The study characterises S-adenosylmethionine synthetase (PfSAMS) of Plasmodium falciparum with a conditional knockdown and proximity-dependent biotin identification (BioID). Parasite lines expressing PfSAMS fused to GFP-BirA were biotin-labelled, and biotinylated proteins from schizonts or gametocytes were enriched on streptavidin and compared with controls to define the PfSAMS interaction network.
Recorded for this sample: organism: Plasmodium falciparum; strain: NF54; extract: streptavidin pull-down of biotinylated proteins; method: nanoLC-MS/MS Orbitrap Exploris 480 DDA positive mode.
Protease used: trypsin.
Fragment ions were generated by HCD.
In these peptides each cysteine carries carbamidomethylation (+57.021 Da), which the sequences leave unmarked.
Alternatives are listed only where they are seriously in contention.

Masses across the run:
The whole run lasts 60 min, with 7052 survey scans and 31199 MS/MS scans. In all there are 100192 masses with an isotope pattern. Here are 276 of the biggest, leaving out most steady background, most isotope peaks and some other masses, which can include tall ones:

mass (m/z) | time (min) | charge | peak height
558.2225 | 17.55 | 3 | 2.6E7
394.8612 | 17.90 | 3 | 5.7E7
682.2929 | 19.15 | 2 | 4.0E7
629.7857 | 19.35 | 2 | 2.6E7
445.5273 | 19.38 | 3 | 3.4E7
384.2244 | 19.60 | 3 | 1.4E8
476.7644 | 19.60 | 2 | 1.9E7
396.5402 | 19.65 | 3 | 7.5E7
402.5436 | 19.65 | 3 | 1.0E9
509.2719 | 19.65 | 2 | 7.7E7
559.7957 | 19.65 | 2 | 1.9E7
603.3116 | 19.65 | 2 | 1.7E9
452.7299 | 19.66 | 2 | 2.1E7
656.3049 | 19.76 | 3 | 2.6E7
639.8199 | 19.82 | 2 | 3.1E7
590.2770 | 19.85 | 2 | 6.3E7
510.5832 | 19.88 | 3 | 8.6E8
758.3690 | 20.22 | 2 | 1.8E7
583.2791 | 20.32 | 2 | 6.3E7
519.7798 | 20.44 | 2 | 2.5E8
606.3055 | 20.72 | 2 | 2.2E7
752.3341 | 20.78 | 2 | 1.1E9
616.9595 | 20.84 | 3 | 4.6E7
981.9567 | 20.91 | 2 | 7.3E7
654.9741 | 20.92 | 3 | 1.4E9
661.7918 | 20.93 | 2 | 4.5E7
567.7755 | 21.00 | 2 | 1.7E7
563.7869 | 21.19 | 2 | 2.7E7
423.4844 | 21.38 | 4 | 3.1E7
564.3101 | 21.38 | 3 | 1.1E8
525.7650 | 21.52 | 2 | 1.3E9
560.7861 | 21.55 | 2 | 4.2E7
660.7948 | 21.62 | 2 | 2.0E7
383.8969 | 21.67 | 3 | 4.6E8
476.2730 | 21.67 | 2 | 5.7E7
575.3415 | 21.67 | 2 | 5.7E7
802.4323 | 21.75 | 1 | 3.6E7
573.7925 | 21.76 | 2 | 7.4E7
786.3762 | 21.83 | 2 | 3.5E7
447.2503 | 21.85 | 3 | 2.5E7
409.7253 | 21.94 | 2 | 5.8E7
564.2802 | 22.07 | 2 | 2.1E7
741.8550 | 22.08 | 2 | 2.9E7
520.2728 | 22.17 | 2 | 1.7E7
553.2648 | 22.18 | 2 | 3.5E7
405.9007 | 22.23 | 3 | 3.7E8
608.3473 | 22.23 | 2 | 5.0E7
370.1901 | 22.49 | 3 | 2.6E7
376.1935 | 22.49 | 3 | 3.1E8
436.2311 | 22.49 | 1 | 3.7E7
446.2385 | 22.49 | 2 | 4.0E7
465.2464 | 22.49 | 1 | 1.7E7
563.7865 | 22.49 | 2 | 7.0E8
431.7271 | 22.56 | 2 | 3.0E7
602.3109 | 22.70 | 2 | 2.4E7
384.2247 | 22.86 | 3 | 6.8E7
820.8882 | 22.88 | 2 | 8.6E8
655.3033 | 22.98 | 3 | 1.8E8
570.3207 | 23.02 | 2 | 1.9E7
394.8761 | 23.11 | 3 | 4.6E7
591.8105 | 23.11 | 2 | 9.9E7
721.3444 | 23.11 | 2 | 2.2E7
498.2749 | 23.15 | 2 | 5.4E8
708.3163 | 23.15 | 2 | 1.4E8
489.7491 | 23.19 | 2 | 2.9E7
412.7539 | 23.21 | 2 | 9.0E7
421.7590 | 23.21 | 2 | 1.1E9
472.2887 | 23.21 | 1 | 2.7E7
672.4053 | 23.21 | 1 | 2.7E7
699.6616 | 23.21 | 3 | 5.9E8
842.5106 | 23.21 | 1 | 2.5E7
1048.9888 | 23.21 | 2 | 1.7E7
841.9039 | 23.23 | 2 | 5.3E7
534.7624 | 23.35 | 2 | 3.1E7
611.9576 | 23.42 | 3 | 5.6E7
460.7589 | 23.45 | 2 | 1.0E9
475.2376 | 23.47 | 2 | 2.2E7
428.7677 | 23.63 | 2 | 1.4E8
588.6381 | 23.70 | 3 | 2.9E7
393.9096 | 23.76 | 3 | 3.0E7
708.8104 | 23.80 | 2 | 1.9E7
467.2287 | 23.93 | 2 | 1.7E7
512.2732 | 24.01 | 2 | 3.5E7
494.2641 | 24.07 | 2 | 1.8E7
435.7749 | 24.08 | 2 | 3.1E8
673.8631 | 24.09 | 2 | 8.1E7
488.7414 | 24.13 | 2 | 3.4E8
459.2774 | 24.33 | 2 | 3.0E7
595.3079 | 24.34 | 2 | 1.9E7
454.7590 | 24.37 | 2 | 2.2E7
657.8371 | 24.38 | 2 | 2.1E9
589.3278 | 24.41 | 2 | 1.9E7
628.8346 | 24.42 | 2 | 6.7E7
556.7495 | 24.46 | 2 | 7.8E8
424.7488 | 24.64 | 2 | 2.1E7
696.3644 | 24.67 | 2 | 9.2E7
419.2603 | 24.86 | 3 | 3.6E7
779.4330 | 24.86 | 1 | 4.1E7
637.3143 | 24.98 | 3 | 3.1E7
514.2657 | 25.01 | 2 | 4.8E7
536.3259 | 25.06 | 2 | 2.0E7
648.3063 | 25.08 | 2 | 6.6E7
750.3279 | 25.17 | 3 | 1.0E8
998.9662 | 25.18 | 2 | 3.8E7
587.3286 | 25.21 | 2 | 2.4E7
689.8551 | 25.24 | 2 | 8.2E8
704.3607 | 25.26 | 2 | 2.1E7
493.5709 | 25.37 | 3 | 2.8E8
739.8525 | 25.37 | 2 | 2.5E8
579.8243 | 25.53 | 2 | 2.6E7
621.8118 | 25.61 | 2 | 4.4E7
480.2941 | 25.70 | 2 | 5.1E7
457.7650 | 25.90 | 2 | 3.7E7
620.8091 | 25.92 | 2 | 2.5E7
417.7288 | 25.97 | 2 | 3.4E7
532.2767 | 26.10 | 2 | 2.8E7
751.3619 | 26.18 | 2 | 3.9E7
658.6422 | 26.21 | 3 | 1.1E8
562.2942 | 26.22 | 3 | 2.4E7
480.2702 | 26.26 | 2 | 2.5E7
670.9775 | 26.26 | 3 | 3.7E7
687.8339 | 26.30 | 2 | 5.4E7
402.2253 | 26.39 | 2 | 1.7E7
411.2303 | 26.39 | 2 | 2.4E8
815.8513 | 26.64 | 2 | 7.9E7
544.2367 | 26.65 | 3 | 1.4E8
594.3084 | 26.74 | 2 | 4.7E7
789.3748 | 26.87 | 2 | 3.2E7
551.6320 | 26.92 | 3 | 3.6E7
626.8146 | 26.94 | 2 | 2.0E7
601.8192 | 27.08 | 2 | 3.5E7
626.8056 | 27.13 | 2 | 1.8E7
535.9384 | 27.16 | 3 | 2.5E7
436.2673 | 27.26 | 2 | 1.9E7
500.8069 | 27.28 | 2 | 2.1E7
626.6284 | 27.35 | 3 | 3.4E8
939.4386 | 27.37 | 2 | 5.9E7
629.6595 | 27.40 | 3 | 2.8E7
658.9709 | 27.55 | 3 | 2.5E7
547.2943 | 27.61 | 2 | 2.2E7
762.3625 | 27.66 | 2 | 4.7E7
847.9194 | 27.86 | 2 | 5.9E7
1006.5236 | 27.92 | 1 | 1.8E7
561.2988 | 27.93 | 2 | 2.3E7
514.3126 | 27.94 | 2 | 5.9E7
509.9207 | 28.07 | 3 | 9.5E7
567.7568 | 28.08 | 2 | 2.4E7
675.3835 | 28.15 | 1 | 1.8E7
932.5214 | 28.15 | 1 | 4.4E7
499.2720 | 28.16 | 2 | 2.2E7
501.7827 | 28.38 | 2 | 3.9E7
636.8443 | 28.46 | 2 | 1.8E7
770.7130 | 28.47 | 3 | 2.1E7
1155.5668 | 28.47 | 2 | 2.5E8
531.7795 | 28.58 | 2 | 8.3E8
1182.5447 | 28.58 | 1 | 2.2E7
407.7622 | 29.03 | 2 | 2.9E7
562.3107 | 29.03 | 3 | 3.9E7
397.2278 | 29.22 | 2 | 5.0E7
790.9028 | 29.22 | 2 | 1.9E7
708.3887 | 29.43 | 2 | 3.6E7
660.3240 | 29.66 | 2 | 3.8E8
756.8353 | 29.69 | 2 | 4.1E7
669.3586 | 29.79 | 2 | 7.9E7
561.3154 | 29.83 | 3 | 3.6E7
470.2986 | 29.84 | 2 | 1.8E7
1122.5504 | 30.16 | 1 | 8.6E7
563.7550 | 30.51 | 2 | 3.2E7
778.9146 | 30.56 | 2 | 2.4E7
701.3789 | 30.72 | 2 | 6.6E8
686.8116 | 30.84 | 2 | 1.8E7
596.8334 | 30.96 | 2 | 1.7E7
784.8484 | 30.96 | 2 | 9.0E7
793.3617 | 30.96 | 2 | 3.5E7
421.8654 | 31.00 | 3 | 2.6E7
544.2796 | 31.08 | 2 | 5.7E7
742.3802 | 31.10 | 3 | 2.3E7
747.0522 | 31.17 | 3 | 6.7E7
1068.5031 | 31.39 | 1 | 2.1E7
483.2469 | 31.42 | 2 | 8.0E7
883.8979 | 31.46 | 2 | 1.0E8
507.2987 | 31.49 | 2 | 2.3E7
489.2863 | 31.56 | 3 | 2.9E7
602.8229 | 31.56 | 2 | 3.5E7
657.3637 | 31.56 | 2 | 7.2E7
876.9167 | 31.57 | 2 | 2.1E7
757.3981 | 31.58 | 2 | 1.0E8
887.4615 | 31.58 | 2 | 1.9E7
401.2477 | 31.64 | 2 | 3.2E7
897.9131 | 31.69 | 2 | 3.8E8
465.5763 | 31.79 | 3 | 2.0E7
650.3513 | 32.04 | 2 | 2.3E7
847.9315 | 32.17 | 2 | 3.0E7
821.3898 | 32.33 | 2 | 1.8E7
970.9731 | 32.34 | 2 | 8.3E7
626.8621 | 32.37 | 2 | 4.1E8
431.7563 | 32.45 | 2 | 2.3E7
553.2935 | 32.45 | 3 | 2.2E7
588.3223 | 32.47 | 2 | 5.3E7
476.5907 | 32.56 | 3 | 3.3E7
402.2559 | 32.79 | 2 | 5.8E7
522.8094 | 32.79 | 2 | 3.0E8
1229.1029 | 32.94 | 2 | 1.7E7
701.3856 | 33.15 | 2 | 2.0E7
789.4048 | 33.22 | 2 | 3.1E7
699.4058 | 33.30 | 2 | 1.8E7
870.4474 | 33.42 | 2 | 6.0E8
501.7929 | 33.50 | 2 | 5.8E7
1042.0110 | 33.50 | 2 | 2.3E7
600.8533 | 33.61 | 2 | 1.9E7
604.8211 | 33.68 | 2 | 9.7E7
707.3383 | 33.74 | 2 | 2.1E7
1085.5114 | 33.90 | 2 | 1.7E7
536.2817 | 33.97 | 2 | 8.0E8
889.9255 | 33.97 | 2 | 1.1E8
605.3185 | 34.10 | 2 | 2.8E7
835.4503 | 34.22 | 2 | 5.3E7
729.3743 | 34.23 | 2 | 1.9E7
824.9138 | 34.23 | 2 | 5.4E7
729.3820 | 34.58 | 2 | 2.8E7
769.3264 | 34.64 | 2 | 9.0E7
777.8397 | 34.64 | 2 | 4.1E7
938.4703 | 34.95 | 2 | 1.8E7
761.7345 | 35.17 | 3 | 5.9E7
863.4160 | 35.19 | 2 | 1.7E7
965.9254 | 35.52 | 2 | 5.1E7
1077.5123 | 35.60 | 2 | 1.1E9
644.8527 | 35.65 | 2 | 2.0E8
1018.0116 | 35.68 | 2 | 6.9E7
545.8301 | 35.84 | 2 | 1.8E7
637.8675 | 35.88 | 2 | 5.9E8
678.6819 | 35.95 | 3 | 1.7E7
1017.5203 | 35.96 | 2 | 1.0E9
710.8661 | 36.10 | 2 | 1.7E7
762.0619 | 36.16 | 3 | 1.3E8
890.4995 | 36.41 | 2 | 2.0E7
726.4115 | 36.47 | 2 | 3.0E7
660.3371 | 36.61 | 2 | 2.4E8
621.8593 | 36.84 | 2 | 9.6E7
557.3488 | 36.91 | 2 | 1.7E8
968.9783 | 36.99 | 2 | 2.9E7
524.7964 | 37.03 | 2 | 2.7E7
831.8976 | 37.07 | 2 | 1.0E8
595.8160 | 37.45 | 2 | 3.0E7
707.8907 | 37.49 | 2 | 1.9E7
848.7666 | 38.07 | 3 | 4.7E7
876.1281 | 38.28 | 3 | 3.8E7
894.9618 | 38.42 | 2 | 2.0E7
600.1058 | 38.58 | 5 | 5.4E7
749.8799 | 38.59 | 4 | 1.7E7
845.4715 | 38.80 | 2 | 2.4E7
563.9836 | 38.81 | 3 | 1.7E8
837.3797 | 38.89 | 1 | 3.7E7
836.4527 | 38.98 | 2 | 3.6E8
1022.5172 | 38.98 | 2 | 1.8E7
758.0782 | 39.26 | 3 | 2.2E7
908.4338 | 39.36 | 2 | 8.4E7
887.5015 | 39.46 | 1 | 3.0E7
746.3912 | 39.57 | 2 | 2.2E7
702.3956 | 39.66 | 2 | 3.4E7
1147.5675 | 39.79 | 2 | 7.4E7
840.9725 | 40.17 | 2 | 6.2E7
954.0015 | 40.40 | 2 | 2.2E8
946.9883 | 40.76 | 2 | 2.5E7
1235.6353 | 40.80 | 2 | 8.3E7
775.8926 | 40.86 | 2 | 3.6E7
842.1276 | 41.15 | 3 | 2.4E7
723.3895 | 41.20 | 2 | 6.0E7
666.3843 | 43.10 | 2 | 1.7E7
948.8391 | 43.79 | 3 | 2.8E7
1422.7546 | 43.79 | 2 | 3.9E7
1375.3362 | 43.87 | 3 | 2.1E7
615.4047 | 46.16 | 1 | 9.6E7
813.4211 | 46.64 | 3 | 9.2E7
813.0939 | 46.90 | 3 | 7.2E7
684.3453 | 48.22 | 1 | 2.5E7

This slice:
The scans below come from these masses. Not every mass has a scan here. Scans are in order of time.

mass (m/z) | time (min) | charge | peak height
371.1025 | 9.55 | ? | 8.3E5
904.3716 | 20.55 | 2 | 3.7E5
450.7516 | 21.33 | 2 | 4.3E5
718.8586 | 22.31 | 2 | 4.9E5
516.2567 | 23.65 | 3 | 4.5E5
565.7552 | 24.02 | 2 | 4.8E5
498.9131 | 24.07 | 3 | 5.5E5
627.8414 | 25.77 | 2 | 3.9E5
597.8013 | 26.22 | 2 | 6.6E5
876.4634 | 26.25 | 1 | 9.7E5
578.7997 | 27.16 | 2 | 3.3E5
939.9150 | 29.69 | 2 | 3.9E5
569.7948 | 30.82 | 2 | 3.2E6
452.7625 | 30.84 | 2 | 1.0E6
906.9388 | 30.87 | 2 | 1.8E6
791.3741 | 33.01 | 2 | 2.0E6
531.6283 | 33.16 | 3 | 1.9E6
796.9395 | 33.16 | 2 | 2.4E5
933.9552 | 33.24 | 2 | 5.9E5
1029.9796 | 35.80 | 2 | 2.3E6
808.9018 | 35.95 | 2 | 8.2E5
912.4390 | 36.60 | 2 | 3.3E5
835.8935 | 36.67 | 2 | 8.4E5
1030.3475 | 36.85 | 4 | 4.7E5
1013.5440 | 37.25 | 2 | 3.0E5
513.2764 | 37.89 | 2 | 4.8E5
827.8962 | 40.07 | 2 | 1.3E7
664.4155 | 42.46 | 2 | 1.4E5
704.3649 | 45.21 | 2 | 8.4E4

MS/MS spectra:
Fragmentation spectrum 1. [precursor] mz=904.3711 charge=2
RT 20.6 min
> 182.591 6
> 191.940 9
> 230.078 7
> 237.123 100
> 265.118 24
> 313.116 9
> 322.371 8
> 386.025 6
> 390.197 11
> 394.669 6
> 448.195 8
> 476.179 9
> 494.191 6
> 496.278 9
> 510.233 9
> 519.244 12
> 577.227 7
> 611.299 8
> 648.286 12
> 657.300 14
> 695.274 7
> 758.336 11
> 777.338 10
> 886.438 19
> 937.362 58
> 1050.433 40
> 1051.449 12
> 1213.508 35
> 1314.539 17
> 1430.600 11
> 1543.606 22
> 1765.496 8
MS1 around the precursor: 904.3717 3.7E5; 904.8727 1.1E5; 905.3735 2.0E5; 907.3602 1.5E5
Assignments:
* 230.078 = int. ND
* 237.123 = a2+
* 265.118 = b2+
* 390.197 = y3+
* 476.179 = b4-H2O+
* 494.191 = b4+
* 519.244 = y4+
* 577.227 = b5-H2O+
* 648.286 = y5+
* 777.338 = y6+
* 937.362 = y7+
* 1050.433 = y8+
* 1213.508 = y9+
* 1314.539 = y10+
* 1543.606 = y12+
Peptide call: TYNDTYICEEENEK (firm)

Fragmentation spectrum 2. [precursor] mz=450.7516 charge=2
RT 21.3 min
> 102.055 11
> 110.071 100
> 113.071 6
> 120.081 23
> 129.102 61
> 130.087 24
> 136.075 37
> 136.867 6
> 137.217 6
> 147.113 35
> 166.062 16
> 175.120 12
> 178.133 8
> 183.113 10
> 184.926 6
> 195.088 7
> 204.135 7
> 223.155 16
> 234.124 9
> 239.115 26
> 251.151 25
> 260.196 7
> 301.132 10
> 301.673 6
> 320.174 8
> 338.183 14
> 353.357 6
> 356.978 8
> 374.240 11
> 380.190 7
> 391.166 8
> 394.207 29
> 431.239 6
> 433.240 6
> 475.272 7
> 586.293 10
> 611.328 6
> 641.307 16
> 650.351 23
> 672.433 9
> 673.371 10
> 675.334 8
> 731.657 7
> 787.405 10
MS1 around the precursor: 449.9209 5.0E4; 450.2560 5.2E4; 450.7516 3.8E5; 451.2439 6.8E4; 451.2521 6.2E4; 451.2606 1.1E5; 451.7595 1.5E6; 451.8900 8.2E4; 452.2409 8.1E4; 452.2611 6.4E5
Assignments:
* 102.055 = E immonium
* 110.071 = H immonium
* 120.081 = F immonium
* 129.102 = y1-H2O+
* 130.087 = y1-NH3+
* 147.113 = y1+
* 223.155 = a2+
* 251.151 = b2+
* 260.196 = y2+
* 374.240 = y3+
* 394.207 = y6++
* 641.307 = b5+
* 650.351 = y5+
* 787.405 = y6+
Peptide call: LHFENLK (firm)

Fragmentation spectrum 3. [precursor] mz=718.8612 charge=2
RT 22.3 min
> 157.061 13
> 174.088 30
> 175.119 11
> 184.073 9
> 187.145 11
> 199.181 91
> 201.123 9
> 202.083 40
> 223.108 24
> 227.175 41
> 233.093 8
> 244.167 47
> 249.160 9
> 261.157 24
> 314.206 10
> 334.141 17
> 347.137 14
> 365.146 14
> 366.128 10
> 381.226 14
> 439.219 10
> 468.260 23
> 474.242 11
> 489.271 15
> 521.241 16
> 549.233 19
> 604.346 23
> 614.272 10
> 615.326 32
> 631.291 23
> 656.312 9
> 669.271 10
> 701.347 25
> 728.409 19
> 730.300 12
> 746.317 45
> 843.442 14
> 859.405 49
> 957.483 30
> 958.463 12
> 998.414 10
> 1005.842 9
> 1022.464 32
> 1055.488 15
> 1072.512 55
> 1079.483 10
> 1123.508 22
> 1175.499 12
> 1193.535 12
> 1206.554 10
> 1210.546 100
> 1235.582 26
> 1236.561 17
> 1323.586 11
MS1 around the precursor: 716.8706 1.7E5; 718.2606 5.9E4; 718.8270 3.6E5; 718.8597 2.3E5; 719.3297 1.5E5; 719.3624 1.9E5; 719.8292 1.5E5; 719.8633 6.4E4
Assignments:
* 175.119 = y1+
* 199.181 = a2+
* 227.175 = b2+
* 314.206 = b3+
* 365.146 = y6-NH3++
* 631.291 = y5+
* 746.317 = y6+
* 859.405 = y7+
* 1022.464 = y8+
* 1123.508 = y9+
* 1210.546 = y10+
Peptide call: IISTYIDNNNNR (firm)
Probably co-isolated: NSYDNDLFSHPK, 2+, precursor 718.83. Ions: b2+ 202.083, y2+ 244.167, y3+ 381.226, y4+ 468.260, y5+ 615.326, y6+ 728.409, y8+ 957.483, y9+ 1072.512

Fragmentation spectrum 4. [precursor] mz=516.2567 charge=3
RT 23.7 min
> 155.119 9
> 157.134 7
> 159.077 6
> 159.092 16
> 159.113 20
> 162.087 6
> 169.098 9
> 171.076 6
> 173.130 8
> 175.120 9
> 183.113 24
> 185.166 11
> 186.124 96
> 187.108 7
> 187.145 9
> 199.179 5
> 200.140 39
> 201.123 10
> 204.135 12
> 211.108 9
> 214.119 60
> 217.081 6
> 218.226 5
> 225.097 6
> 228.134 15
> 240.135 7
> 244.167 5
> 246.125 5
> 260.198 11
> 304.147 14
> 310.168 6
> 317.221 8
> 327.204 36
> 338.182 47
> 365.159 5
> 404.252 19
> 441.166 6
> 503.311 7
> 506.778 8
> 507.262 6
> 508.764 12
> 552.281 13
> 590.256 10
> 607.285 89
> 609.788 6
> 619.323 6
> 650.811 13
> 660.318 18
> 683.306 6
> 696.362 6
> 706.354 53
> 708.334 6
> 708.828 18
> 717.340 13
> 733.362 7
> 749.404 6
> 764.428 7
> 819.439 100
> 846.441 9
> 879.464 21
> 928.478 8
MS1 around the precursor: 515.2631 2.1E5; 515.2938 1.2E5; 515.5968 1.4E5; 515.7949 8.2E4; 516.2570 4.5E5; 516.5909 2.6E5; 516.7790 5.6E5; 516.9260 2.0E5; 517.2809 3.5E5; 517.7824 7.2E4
Assignments:
* 159.113 = y3++
* 200.140 = a2+
* 211.108 = b2-NH3+
* 228.134 = b2+
* 260.198 = y2+
* 317.221 = y3+
* 404.252 = y4+
* 508.764 = y9++
* 552.281 = y10++
* 609.788 = y11++
* 660.318 = y12++
* 708.334 = y13-H2O++
* 708.828 = y13-NH3++
* 717.340 = y13++
* 764.428 = y7+
* 879.464 = y8+
Peptide call: LNTDSHDNFVSGLK (firm)
Probably co-isolated: NVIVPGDYR, 2+, precursor 516.78. Ions: y1+ 175.120, b2+ 214.119, b3+ 327.204, y2+ 338.182, y5+ 607.285, y6+ 706.354, y7+ 819.439

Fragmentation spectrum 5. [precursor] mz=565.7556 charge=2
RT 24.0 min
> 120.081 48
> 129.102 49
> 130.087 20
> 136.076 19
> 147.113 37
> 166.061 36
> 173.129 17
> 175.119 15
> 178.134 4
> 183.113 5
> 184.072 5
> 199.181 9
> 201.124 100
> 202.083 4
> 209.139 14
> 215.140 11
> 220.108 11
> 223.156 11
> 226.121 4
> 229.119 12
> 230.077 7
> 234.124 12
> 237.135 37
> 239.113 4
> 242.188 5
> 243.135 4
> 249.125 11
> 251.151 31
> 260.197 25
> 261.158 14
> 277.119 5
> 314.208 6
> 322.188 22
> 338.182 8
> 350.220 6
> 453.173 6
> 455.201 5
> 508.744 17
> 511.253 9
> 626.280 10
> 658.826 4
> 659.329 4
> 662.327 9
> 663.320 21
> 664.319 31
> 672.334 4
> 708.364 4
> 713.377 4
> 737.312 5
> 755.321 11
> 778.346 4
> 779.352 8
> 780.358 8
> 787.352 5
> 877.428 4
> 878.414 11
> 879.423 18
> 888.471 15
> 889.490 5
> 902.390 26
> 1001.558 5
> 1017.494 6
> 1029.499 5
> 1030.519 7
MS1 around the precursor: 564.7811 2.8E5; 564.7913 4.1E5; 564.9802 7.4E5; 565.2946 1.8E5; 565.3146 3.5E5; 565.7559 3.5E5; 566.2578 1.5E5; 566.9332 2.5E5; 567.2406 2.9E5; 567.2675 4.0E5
Assignments:
* 120.081 = F immonium
* 129.102 = y1-H2O+
* 130.087 = y1-NH3+
* 136.076 = Y immonium
* 147.113 = y1+
* 201.124 = a2+
* 229.119 = b2+
* 261.158 = y2+
* 511.253 = y4+
* 626.280 = y5+
* 737.312 = y6-H2O+
* 755.321 = y6+
* 902.390 = y7+
Peptide call: DIFEDSYNK (firm)

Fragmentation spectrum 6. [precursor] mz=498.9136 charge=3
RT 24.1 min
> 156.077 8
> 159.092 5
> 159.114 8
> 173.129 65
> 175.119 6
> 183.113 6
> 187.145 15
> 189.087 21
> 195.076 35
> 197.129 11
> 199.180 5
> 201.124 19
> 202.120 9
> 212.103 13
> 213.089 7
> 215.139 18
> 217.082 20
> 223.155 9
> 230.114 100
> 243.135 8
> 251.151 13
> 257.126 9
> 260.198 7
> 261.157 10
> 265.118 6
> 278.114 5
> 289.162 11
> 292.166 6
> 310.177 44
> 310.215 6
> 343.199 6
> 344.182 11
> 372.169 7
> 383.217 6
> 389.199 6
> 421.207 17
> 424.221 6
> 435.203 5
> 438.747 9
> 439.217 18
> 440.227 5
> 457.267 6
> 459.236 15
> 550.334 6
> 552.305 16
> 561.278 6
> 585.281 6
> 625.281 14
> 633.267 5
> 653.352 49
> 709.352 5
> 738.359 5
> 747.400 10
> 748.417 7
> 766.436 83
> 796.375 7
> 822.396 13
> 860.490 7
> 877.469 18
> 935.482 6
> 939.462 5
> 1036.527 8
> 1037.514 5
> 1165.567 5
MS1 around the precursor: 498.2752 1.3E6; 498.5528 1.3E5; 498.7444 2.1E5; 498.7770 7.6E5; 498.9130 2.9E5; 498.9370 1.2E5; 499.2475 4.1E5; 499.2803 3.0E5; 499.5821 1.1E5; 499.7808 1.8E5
Assignments:
* 173.129 = a2+
* 183.113 = b2-H2O+
* 201.124 = b2+
* 261.157 = y2+
* 424.221 = y3+
* 561.278 = y4+
* 822.396 = y6+
* 935.482 = y7+
* 1036.527 = y8+
* 1165.567 = y9+
Peptide call: ISEETLNFHYNK (firm)

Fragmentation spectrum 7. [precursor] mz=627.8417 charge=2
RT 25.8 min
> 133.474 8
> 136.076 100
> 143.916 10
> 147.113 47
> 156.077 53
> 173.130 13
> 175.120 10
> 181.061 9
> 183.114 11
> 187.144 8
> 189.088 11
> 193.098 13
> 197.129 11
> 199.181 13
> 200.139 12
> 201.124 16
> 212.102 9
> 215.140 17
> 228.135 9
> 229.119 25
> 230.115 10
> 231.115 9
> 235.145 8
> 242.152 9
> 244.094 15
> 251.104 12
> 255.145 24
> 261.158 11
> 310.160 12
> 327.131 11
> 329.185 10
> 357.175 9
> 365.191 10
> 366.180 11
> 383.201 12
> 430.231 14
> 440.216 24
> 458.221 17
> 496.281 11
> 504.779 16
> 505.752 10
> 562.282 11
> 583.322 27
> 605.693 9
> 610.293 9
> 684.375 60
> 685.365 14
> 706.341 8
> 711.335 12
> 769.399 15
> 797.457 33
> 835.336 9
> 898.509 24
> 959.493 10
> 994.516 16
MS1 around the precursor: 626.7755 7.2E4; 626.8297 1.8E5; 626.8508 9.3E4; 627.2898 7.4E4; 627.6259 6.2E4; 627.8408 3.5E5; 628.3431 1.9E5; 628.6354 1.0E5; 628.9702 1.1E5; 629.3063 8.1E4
Assignments:
* 156.077 = y1+
* 187.144 = int. TI-CO
* 189.088 = int. TS
* 197.129 = int. TI-H2O
* 200.139 = int. QV-CO
* 201.124 = a2+
* 212.102 = int. QT-H2O
* 215.140 = int. TI
* 228.135 = int. QV
* 229.119 = b2+
* 230.115 = int. QT
* 242.152 = int. IQ
* 244.094 = int. DQ
* 255.145 = y2+
* 329.185 = a3+
* 357.175 = b3+
* 365.191 = y3-H2O+
* 366.180 = y3-NH3+
* 383.201 = y3+
* 430.231 = a4+
* 440.216 = b4-H2O+
* 458.221 = b4+
* 496.281 = y4+
* 504.779 = y9-H2O++
* 562.282 = y10-H2O++
* 583.322 = y5+
* 684.375 = y6+
* 797.457 = y7+
* 898.509 = y8+
Peptide call: LDQTITSIQVH (firm)

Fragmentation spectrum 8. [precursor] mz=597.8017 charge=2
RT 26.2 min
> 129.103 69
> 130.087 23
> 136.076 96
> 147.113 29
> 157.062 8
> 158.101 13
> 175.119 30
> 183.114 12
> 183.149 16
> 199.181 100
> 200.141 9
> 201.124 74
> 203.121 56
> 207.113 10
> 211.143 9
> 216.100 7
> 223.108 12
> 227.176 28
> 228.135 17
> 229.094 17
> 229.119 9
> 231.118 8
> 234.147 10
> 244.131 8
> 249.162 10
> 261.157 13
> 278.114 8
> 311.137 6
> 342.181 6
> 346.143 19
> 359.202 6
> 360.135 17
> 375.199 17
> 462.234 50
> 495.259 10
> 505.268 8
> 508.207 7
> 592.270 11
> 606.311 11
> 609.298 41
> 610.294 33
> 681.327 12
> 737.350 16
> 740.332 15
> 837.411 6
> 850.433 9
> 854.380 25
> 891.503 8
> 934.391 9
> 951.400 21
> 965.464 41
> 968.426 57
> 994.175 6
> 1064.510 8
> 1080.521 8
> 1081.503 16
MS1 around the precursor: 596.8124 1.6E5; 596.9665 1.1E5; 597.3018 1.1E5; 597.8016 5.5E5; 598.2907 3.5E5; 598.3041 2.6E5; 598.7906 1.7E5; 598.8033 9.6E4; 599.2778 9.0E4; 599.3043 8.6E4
Assignments:
* 129.103 = y1-H2O+
* 130.087 = y1-NH3+
* 147.113 = y1+
* 199.181 = a2+
* 227.176 = b2+
* 244.131 = y2-NH3+
* 261.157 = y2+
* 360.135 = int. NNM
* 375.199 = y3+
* 462.234 = y4+
* 592.270 = y5-NH3+
* 609.298 = y5+
* 740.332 = y6+
* 854.380 = y7+
* 951.400 = y8-NH3+
* 968.426 = y8+
* 1081.503 = y9+
Peptide call: ILNNMFSNNK (firm)
Probably co-isolated: MVDIMTAEASK, 2+, precursor 598.29. Ions: b2+ 231.118, y2+ 234.147, b3+ 346.143, y6+ 606.311, y7+ 737.350, y8+ 850.433, y9+ 965.464

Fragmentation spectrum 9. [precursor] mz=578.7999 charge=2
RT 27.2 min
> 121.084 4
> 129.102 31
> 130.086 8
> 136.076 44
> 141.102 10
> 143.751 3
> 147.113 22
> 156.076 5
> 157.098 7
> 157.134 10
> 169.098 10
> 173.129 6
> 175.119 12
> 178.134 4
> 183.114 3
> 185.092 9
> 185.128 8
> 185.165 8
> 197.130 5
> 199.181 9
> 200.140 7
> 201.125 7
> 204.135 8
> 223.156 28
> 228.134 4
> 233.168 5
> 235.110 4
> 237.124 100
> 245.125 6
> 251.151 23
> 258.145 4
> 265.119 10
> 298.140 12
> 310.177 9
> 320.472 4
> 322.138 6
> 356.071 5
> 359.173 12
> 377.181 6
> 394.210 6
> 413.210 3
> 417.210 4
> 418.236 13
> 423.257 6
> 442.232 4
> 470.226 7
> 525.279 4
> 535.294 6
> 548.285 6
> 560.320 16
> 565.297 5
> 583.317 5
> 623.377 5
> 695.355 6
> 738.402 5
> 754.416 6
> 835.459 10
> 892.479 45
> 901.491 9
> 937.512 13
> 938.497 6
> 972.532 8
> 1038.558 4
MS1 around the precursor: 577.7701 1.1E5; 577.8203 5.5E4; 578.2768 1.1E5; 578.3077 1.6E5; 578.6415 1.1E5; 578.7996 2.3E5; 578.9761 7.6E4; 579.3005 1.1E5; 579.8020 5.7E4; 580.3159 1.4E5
Assignments:
* 129.102 = y1-H2O+
* 130.086 = y1-NH3+
* 136.076 = Y immonium
* 147.113 = y1+
* 173.129 = int. SL-CO
* 183.114 = int. SL-H2O
* 201.125 = int. SL
* 237.124 = a2+
* 265.119 = b2+
* 310.177 = y2+
* 322.138 = b3+
* 418.236 = y7++
* 423.257 = y3+
* 623.377 = y5+
* 738.402 = y6+
* 835.459 = y7+
* 892.479 = y8+
Peptide call: TYGPDSLIYK (firm)

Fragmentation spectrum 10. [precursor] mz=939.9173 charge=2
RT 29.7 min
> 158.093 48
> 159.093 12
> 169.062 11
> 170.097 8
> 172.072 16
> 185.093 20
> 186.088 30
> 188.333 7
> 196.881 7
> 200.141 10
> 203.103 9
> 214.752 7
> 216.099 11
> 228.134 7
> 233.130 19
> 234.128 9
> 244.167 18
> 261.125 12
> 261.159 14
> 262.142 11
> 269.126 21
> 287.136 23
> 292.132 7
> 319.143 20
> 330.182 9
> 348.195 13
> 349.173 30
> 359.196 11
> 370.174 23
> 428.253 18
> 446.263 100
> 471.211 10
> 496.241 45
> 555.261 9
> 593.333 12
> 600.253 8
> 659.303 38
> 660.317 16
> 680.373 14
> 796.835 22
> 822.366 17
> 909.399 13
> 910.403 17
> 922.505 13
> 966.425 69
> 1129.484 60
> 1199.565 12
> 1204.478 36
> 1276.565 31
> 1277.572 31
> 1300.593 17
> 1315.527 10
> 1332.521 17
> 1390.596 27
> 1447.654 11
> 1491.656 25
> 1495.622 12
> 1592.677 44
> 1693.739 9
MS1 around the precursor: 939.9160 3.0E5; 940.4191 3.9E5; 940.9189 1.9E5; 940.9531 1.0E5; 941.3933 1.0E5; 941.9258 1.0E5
Assignments:
* 158.093 = a2+
* 169.062 = b2-NH3+
* 185.093 = int. TT-H2O
* 186.088 = b2+
* 203.103 = int. TT
* 216.099 = int. TN
* 262.142 = y2+
* 269.126 = b3-H2O+
* 287.136 = b3+
* 349.173 = y3+
* 370.174 = b4-H2O+
* 471.211 = b5-H2O+
* 496.241 = y4+
* 659.303 = y5+
* 796.835 = y13++
* 822.366 = y6+
* 909.399 = y7+
* 966.425 = y8+
* 1129.484 = y9+
* 1276.565 = y10+
* 1277.572 = y10+ isotope
* 1390.596 = y11+
* 1491.656 = y12+
* 1592.677 = y13+
* 1693.739 = y14+
Peptide call: NATTTNFYGSYYFSDK (firm)

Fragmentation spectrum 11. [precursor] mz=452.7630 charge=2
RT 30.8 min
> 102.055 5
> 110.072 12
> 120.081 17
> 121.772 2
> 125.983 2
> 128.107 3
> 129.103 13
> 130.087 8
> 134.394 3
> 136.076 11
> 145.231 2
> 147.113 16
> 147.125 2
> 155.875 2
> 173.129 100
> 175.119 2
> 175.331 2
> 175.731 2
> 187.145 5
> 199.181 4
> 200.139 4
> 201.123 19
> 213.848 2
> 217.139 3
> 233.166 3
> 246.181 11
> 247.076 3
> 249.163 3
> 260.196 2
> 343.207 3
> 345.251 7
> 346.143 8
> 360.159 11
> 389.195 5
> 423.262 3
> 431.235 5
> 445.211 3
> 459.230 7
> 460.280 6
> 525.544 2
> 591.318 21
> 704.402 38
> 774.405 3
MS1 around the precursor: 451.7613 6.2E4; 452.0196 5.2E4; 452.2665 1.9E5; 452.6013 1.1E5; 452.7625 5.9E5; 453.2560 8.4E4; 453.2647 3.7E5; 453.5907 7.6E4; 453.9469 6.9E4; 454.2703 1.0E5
Assignments:
* 129.103 = y1-H2O+
* 130.087 = y1-NH3+
* 147.113 = y1+
* 173.129 = a2+
* 201.123 = b2+
* 246.181 = y2+
* 247.076 = int. MD
* 345.251 = y3+
* 346.143 = int. MDV
* 360.159 = int. IMD
* 445.211 = int. MDVV
* 459.230 = int. IMDV
* 460.280 = y4+
* 591.318 = y5+
* 704.402 = y6+
Peptide call: SLIMDVVK (firm)

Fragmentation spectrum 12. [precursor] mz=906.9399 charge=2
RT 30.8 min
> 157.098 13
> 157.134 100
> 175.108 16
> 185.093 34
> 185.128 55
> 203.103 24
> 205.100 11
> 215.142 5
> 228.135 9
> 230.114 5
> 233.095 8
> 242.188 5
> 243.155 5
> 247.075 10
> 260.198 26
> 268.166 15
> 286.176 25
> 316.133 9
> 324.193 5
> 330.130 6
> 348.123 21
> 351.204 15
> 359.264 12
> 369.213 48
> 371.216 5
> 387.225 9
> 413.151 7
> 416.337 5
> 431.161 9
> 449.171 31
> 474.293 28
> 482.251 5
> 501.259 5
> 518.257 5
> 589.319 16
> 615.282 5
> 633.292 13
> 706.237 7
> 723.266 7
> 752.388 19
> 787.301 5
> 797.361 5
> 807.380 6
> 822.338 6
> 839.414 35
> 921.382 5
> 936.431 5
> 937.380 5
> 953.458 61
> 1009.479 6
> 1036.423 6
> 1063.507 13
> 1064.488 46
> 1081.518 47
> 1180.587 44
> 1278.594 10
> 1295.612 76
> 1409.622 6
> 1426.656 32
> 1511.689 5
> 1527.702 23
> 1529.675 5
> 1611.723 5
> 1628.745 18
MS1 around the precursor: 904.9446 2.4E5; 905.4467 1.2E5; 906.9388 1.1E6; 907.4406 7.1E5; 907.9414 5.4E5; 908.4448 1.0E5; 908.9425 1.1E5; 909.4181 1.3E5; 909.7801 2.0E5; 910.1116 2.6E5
Assignments:
* 157.134 = a2+
* 175.108 = int. TT-CO
* 185.093 = int. TT-H2O
* 185.128 = b2+
* 203.103 = int. TT
* 205.100 = int. TM-CO
* 228.135 = int. VQ
* 233.095 = int. TM
* 242.188 = y2-H2O+
* 247.075 = int. MD
* 260.198 = y2+
* 268.166 = b3-H2O+
* 286.176 = b3+
* 330.130 = int. DDV
* 348.123 = int. TMD
* 359.264 = y3+
* 369.213 = b4-H2O+
* 387.225 = b4+
* 449.171 = int. TTMD
* 474.293 = y4+
* 589.319 = y5+
* 615.282 = b6-H2O+
* 633.292 = b6+
* 752.388 = y6+
* 839.414 = y7+
* 936.431 = y8-NH3+
* 953.458 = y8+
* 1063.507 = y9-H2O+
* 1064.488 = y9-NH3+
* 1081.518 = y9+
* 1180.587 = y10+
* 1278.594 = y11-NH3+
* 1295.612 = y11+
* 1409.622 = y12-NH3+
* 1426.656 = y12+
* 1527.702 = y13+
* 1611.723 = y14-NH3+
* 1628.745 = y14+
Peptide call: AITTMDVQNSYDDVLK (firm)

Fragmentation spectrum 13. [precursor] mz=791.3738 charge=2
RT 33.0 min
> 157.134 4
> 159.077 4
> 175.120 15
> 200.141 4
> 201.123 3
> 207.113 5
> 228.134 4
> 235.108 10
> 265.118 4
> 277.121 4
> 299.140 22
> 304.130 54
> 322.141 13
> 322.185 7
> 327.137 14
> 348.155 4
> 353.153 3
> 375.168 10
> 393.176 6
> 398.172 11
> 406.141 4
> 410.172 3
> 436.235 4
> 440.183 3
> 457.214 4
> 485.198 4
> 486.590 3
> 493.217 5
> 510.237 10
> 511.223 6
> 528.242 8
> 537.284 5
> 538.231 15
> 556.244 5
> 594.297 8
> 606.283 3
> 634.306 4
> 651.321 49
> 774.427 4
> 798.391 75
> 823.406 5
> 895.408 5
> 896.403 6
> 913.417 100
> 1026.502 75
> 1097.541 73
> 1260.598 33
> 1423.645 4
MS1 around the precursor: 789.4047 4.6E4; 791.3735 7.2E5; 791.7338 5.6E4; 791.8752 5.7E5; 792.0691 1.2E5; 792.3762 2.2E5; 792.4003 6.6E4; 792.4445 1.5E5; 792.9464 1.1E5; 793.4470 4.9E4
Assignments:
* 159.077 = b2+
* 175.120 = y1+
* 207.113 = int. YA-CO
* 235.108 = int. YA
* 265.118 = int. TY
* 299.140 = int. YY-CO
* 304.130 = b3-H2O+
* 322.141 = b3+
* 322.185 = y2+
* 327.137 = int. YY
* 398.172 = int. YYA
* 436.235 = y3+
* 457.214 = y8++
* 485.198 = b4+
* 528.242 = a5+
* 537.284 = y4+
* 538.231 = b5-H2O+
* 556.244 = b5+
* 594.297 = y5+
* 634.306 = y6-NH3+
* 651.321 = y6+
* 798.391 = y7+
* 895.408 = y8-H2O+
* 896.403 = y8-NH3+
* 913.417 = y8+
* 1026.502 = y9+
* 1097.541 = y10+
* 1260.598 = y11+
* 1423.645 = y12+
Peptide call: GTYYAIDFGGTNFR (firm)

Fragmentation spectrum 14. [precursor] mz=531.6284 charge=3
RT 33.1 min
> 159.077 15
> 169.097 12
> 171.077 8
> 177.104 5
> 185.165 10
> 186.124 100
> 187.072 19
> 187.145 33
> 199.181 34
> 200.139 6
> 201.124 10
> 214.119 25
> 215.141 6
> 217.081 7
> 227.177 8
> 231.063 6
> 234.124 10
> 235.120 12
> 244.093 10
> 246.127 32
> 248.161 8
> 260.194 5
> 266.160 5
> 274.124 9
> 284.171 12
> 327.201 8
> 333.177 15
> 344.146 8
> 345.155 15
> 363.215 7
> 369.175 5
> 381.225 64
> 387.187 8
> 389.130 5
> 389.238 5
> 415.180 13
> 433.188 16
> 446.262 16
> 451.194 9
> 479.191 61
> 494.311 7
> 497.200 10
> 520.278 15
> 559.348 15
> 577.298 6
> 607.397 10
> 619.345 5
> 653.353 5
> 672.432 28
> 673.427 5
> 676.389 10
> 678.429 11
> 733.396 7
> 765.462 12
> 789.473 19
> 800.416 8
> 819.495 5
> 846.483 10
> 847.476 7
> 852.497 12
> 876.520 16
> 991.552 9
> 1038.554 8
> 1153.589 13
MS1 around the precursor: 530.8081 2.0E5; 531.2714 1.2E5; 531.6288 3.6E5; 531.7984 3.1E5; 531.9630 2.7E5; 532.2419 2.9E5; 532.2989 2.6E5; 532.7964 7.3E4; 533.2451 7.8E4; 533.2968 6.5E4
Assignments:
* 186.124 = a2+
* 214.119 = b2+
* 266.160 = y2-H2O+
* 284.171 = y2+
* 327.201 = b3+
* 344.146 = int. LDD
* 363.215 = y3-H2O+
* 381.225 = y3+
* 389.130 = int. DDAS
* 415.180 = int. LDDA
* 494.311 = y4+
* 577.298 = y11++
* 607.397 = y5+
* 678.429 = y6+
* 765.462 = y7+
* 852.497 = y8+
* 1038.554 = y10+
* 1153.589 = y11+
Peptide call: NVLLDDASSALLPHK (firm)

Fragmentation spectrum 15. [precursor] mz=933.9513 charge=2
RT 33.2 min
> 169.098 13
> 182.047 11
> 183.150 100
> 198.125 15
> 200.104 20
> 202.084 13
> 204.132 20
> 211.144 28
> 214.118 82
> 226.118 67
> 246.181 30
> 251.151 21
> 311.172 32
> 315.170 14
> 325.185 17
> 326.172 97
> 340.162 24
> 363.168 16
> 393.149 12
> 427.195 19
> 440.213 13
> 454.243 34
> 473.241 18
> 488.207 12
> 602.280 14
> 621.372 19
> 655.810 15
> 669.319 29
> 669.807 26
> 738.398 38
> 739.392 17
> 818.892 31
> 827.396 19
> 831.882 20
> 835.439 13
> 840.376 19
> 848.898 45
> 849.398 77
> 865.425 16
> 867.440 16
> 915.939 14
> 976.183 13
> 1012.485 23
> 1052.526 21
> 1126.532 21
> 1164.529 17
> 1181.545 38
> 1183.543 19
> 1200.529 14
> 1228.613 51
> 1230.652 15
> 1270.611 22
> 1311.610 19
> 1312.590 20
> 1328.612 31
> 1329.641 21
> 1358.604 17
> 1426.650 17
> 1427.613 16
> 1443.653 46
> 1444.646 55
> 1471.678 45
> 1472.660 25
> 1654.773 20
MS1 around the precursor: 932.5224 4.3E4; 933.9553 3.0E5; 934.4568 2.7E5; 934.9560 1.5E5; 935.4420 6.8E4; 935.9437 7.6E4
Assignments:
* 246.181 = y2+
* 621.372 = y5+
* 840.376 = y15-NH3++
* 848.898 = y15++
* 849.398 = y15++ isotope
* 865.425 = y7+
* 1012.485 = y8+
* 1126.532 = y9+
* 1270.611 = y11+
* 1471.678 = y13+
Peptide call: AVPQNSGSNFDEFLDVK (good)

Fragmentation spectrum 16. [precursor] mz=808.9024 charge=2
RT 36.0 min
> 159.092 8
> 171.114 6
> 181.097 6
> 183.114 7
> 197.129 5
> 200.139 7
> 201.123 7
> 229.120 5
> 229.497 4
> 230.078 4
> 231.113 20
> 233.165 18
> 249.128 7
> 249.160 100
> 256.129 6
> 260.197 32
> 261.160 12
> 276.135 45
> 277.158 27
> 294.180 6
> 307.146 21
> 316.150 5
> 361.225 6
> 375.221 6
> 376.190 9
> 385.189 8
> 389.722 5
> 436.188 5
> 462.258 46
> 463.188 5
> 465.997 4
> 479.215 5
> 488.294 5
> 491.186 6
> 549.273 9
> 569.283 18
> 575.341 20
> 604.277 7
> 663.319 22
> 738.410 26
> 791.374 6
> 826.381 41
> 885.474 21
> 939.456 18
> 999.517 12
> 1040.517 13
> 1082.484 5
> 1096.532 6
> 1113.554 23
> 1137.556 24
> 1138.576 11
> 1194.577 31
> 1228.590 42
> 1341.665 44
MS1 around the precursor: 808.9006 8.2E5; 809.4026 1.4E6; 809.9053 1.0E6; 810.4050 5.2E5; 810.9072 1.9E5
Assignments:
* 183.114 = int. IS-H2O
* 201.123 = int. IS
* 229.120 = int. LD
* 230.078 = int. DN
* 233.165 = int. FL-CO
* 249.160 = int. YI-CO
* 260.197 = y2+
* 261.160 = int. FL
* 276.135 = b3+
* 277.158 = int. YI
* 316.150 = int. ISD
* 375.221 = y3+
* 376.190 = int. FLD
* 462.258 = y4+
* 479.215 = int. YISD
* 575.341 = y5+
* 738.410 = y6+
* 885.474 = y7+
* 999.517 = y8+
* 1096.532 = y9-NH3+
* 1113.554 = y9+
* 1228.590 = y10+
* 1341.665 = y11+
Peptide call: GAFLDNNFYISDIK (firm)

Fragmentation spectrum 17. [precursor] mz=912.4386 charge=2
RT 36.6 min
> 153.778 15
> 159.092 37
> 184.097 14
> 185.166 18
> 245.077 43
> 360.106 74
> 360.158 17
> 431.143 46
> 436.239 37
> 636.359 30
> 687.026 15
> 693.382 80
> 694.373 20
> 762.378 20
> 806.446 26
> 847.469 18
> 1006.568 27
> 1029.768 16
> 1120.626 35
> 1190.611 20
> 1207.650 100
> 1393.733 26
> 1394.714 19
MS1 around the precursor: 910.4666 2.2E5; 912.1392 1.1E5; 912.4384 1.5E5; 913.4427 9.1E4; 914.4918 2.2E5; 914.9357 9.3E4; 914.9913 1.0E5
Assignments:
* 159.092 = W immonium
* 245.077 = b2+
* 360.106 = b3+
* 431.143 = b4+
* 436.239 = y4+
* 636.359 = y6+
* 693.382 = y7+
* 1006.568 = y10+
* 1120.626 = y11+
* 1190.611 = y12-NH3+
* 1207.650 = y12+
* 1393.733 = y13+
Peptide call: DEDAWSNSLIGSITSTK (firm)

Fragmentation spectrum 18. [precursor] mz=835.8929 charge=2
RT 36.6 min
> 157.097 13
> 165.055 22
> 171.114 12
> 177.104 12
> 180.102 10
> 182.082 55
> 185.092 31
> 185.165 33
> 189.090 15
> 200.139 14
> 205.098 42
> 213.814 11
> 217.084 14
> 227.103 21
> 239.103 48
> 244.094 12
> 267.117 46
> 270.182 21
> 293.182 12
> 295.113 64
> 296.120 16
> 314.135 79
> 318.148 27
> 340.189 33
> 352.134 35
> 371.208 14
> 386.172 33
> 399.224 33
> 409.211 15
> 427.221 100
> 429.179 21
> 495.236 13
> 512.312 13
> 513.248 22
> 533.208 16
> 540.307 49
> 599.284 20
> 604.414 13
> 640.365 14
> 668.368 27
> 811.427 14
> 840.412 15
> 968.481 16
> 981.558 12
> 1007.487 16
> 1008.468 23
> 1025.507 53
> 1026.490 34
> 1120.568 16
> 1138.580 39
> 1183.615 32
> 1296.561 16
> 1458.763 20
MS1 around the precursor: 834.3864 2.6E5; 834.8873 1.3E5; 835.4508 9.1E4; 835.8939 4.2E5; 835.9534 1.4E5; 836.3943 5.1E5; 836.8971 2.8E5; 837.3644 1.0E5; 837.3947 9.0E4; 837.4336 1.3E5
Assignments:
* 157.097 = a2+
* 171.114 = int. IG
* 177.104 = int. FG-CO
* 182.082 = y1+
* 185.092 = b2+
* 205.098 = int. FG
* 227.103 = int. PE
* 239.103 = y2+
* 244.094 = int. DQ
* 267.117 = int. M(ox)F-CO
* 295.113 = int. M(ox)F
* 314.135 = b3+
* 318.148 = int. GIM(ox)
* 340.189 = int. PEL
* 352.134 = int. M(ox)FG
* 386.172 = y3+
* 399.224 = a4+
* 409.211 = b4-H2O+
* 427.221 = b4+
* 512.312 = a5+
* 533.208 = y4+
* 540.307 = b5+
* 640.365 = a7+
* 668.368 = b7+
* 840.412 = b9+
* 968.481 = b10+
* 1007.487 = b11-H2O+
* 1008.468 = b11-NH3+
* 1120.568 = b12-H2O+
* 1138.580 = b12+
Peptide call: SPELIGAGDQGIM(ox)FGY (firm)

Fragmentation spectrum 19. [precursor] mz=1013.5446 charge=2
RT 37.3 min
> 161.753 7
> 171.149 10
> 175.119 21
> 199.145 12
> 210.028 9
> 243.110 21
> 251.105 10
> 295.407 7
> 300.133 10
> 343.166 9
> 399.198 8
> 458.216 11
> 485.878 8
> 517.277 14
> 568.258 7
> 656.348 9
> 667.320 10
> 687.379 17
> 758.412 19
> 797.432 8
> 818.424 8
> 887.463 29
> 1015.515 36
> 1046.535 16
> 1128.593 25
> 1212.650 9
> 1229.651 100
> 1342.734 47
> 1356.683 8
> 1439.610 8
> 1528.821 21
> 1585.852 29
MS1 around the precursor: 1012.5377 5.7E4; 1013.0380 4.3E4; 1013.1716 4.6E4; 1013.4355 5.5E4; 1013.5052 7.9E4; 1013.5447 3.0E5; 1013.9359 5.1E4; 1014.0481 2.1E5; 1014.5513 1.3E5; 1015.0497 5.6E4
Assignments:
* 171.149 = a2+
* 175.119 = y1+
* 199.145 = b2+
* 243.110 = int. NQ
* 300.133 = int. NQG
* 399.198 = int. VNQG
* 517.277 = y4+
* 667.320 = b6-NH3+
* 687.379 = y6+
* 758.412 = y7+
* 797.432 = b7+
* 887.463 = y8+
* 1015.515 = y9+
* 1128.593 = y10+
* 1229.651 = y11+
* 1342.734 = y12+
* 1528.821 = y13+
* 1585.852 = y14+
Peptide call: VVNQGWITLQEAGINLDR (firm)

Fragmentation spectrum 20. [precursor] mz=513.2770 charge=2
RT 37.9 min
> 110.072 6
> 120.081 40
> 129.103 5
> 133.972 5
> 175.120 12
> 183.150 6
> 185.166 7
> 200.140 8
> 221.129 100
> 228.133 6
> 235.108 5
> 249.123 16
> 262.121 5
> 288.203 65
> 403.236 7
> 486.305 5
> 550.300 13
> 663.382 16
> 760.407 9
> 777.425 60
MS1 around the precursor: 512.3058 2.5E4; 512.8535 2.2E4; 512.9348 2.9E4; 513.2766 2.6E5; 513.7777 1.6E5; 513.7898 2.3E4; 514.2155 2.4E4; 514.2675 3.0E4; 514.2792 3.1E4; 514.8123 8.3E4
Assignments:
* 120.081 = F immonium
* 175.120 = y1+
* 200.140 = int. NI-CO
* 221.129 = a2+
* 228.133 = int. NI
* 249.123 = b2+
* 262.121 = int. FN
* 288.203 = y2+
* 403.236 = y3+
* 550.300 = y4+
* 663.382 = y5+
* 760.407 = y6-NH3+
* 777.425 = y6+
Peptide call: TFNIFDIR (firm)

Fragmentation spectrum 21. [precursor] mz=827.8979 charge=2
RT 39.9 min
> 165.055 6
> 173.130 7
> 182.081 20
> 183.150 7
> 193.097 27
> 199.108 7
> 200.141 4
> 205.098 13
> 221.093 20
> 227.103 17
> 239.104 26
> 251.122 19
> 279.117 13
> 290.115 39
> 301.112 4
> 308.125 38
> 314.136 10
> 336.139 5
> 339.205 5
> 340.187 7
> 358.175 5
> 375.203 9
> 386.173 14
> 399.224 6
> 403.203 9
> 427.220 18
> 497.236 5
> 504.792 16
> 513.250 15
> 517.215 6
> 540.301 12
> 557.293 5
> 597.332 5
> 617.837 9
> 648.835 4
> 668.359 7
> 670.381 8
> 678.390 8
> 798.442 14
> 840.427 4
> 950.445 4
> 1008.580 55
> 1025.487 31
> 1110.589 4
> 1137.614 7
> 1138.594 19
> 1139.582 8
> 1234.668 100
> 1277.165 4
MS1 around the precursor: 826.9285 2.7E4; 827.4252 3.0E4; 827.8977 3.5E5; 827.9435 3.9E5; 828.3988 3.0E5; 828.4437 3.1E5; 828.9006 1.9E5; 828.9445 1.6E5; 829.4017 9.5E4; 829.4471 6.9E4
Relative to scan 18, this peptide measures about 15.99 Da lighter. Shared peaks include that scan's b3+, b4+, b5+, b7+, b12+, y1+, y2+ and y3+. Moved by the same mass: scan 18's y4+ to 517.215.
Assignments:
* 182.081 = y1+
* 221.093 = y2-H2O+
* 239.104 = y2+
* 314.136 = b3+
* 336.139 = int. MFG
* 340.187 = int. PEL
* 386.173 = y3+
* 399.224 = a4+
* 427.220 = b4+
* 517.215 = y4+
* 540.301 = b5+
* 597.332 = b6+
* 668.359 = b7+
* 950.445 = b10-H2O+
* 1025.487 = b11+
* 1110.589 = a12+
* 1138.594 = b12+
Peptide call: SPELIGAGDQGIMFGY (firm)

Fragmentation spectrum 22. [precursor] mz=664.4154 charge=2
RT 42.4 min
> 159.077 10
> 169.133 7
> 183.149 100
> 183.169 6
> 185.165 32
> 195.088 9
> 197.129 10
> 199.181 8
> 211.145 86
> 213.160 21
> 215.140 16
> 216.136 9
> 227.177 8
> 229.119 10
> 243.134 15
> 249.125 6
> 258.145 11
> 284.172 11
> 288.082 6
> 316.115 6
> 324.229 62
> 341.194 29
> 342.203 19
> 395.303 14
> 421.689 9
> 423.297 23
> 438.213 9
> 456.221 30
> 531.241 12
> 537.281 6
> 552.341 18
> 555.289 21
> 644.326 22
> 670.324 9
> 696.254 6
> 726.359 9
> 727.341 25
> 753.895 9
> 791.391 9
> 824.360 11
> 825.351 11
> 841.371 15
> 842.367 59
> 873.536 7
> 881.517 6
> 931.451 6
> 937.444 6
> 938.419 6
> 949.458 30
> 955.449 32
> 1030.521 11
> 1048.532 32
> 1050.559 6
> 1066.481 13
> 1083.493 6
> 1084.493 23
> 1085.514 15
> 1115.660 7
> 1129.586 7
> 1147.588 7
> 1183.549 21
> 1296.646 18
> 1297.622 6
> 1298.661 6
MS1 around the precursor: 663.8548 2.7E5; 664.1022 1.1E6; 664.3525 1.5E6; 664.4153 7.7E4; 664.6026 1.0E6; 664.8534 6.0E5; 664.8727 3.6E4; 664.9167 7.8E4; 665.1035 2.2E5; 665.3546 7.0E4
Assignments: none made
Peptide call: unassigned

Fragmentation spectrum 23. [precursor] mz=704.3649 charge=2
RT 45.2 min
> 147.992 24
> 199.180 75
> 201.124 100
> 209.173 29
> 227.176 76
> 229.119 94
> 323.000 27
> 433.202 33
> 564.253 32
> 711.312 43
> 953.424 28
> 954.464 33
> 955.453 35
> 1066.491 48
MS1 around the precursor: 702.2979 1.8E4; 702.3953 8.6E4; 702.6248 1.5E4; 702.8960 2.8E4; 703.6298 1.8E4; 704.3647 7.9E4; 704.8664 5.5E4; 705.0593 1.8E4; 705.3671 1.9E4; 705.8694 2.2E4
Assignments:
* 199.180 = int. IL-CO
* 201.124 = a2+
* 227.176 = int. IL
* 229.119 = b2+
* 433.202 = y4+
* 564.253 = y5+
* 711.312 = y6+
* 953.424 = y8+
Peptide call: DILLEIFMGDNK (good)

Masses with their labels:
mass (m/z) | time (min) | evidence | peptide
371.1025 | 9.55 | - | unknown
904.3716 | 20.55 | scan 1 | TYNDTYICEEENEK
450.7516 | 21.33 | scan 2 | LHFENLK
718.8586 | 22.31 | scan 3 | IISTYIDNNNNR
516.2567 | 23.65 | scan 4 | LNTDSHDNFVSGLK
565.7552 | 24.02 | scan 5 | DIFEDSYNK
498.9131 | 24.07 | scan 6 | ISEETLNFHYNK
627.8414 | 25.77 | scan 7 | LDQTITSIQVH
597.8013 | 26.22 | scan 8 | ILNNMFSNNK
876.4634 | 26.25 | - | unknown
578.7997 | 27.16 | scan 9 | TYGPDSLIYK
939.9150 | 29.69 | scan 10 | NATTTNFYGSYYFSDK
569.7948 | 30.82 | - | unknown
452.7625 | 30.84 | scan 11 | SLIMDVVK
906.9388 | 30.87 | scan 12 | AITTMDVQNSYDDVLK
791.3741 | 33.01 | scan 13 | GTYYAIDFGGTNFR
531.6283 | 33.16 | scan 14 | NVLLDDASSALLPHK
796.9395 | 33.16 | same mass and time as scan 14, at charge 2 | NVLLDDASSALLPHK
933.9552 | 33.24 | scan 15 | AVPQNSGSNFDEFLDVK
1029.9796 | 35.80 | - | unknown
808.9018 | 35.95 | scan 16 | GAFLDNNFYISDIK
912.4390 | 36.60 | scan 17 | DEDAWSNSLIGSITSTK
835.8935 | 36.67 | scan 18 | SPELIGAGDQGIM(ox)FGY
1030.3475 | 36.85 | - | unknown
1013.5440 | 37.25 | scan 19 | VVNQGWITLQEAGINLDR
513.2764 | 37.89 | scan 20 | TFNIFDIR
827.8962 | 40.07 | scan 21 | SPELIGAGDQGIMFGY
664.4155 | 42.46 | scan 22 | unknown
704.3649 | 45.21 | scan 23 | DILLEIFMGDNK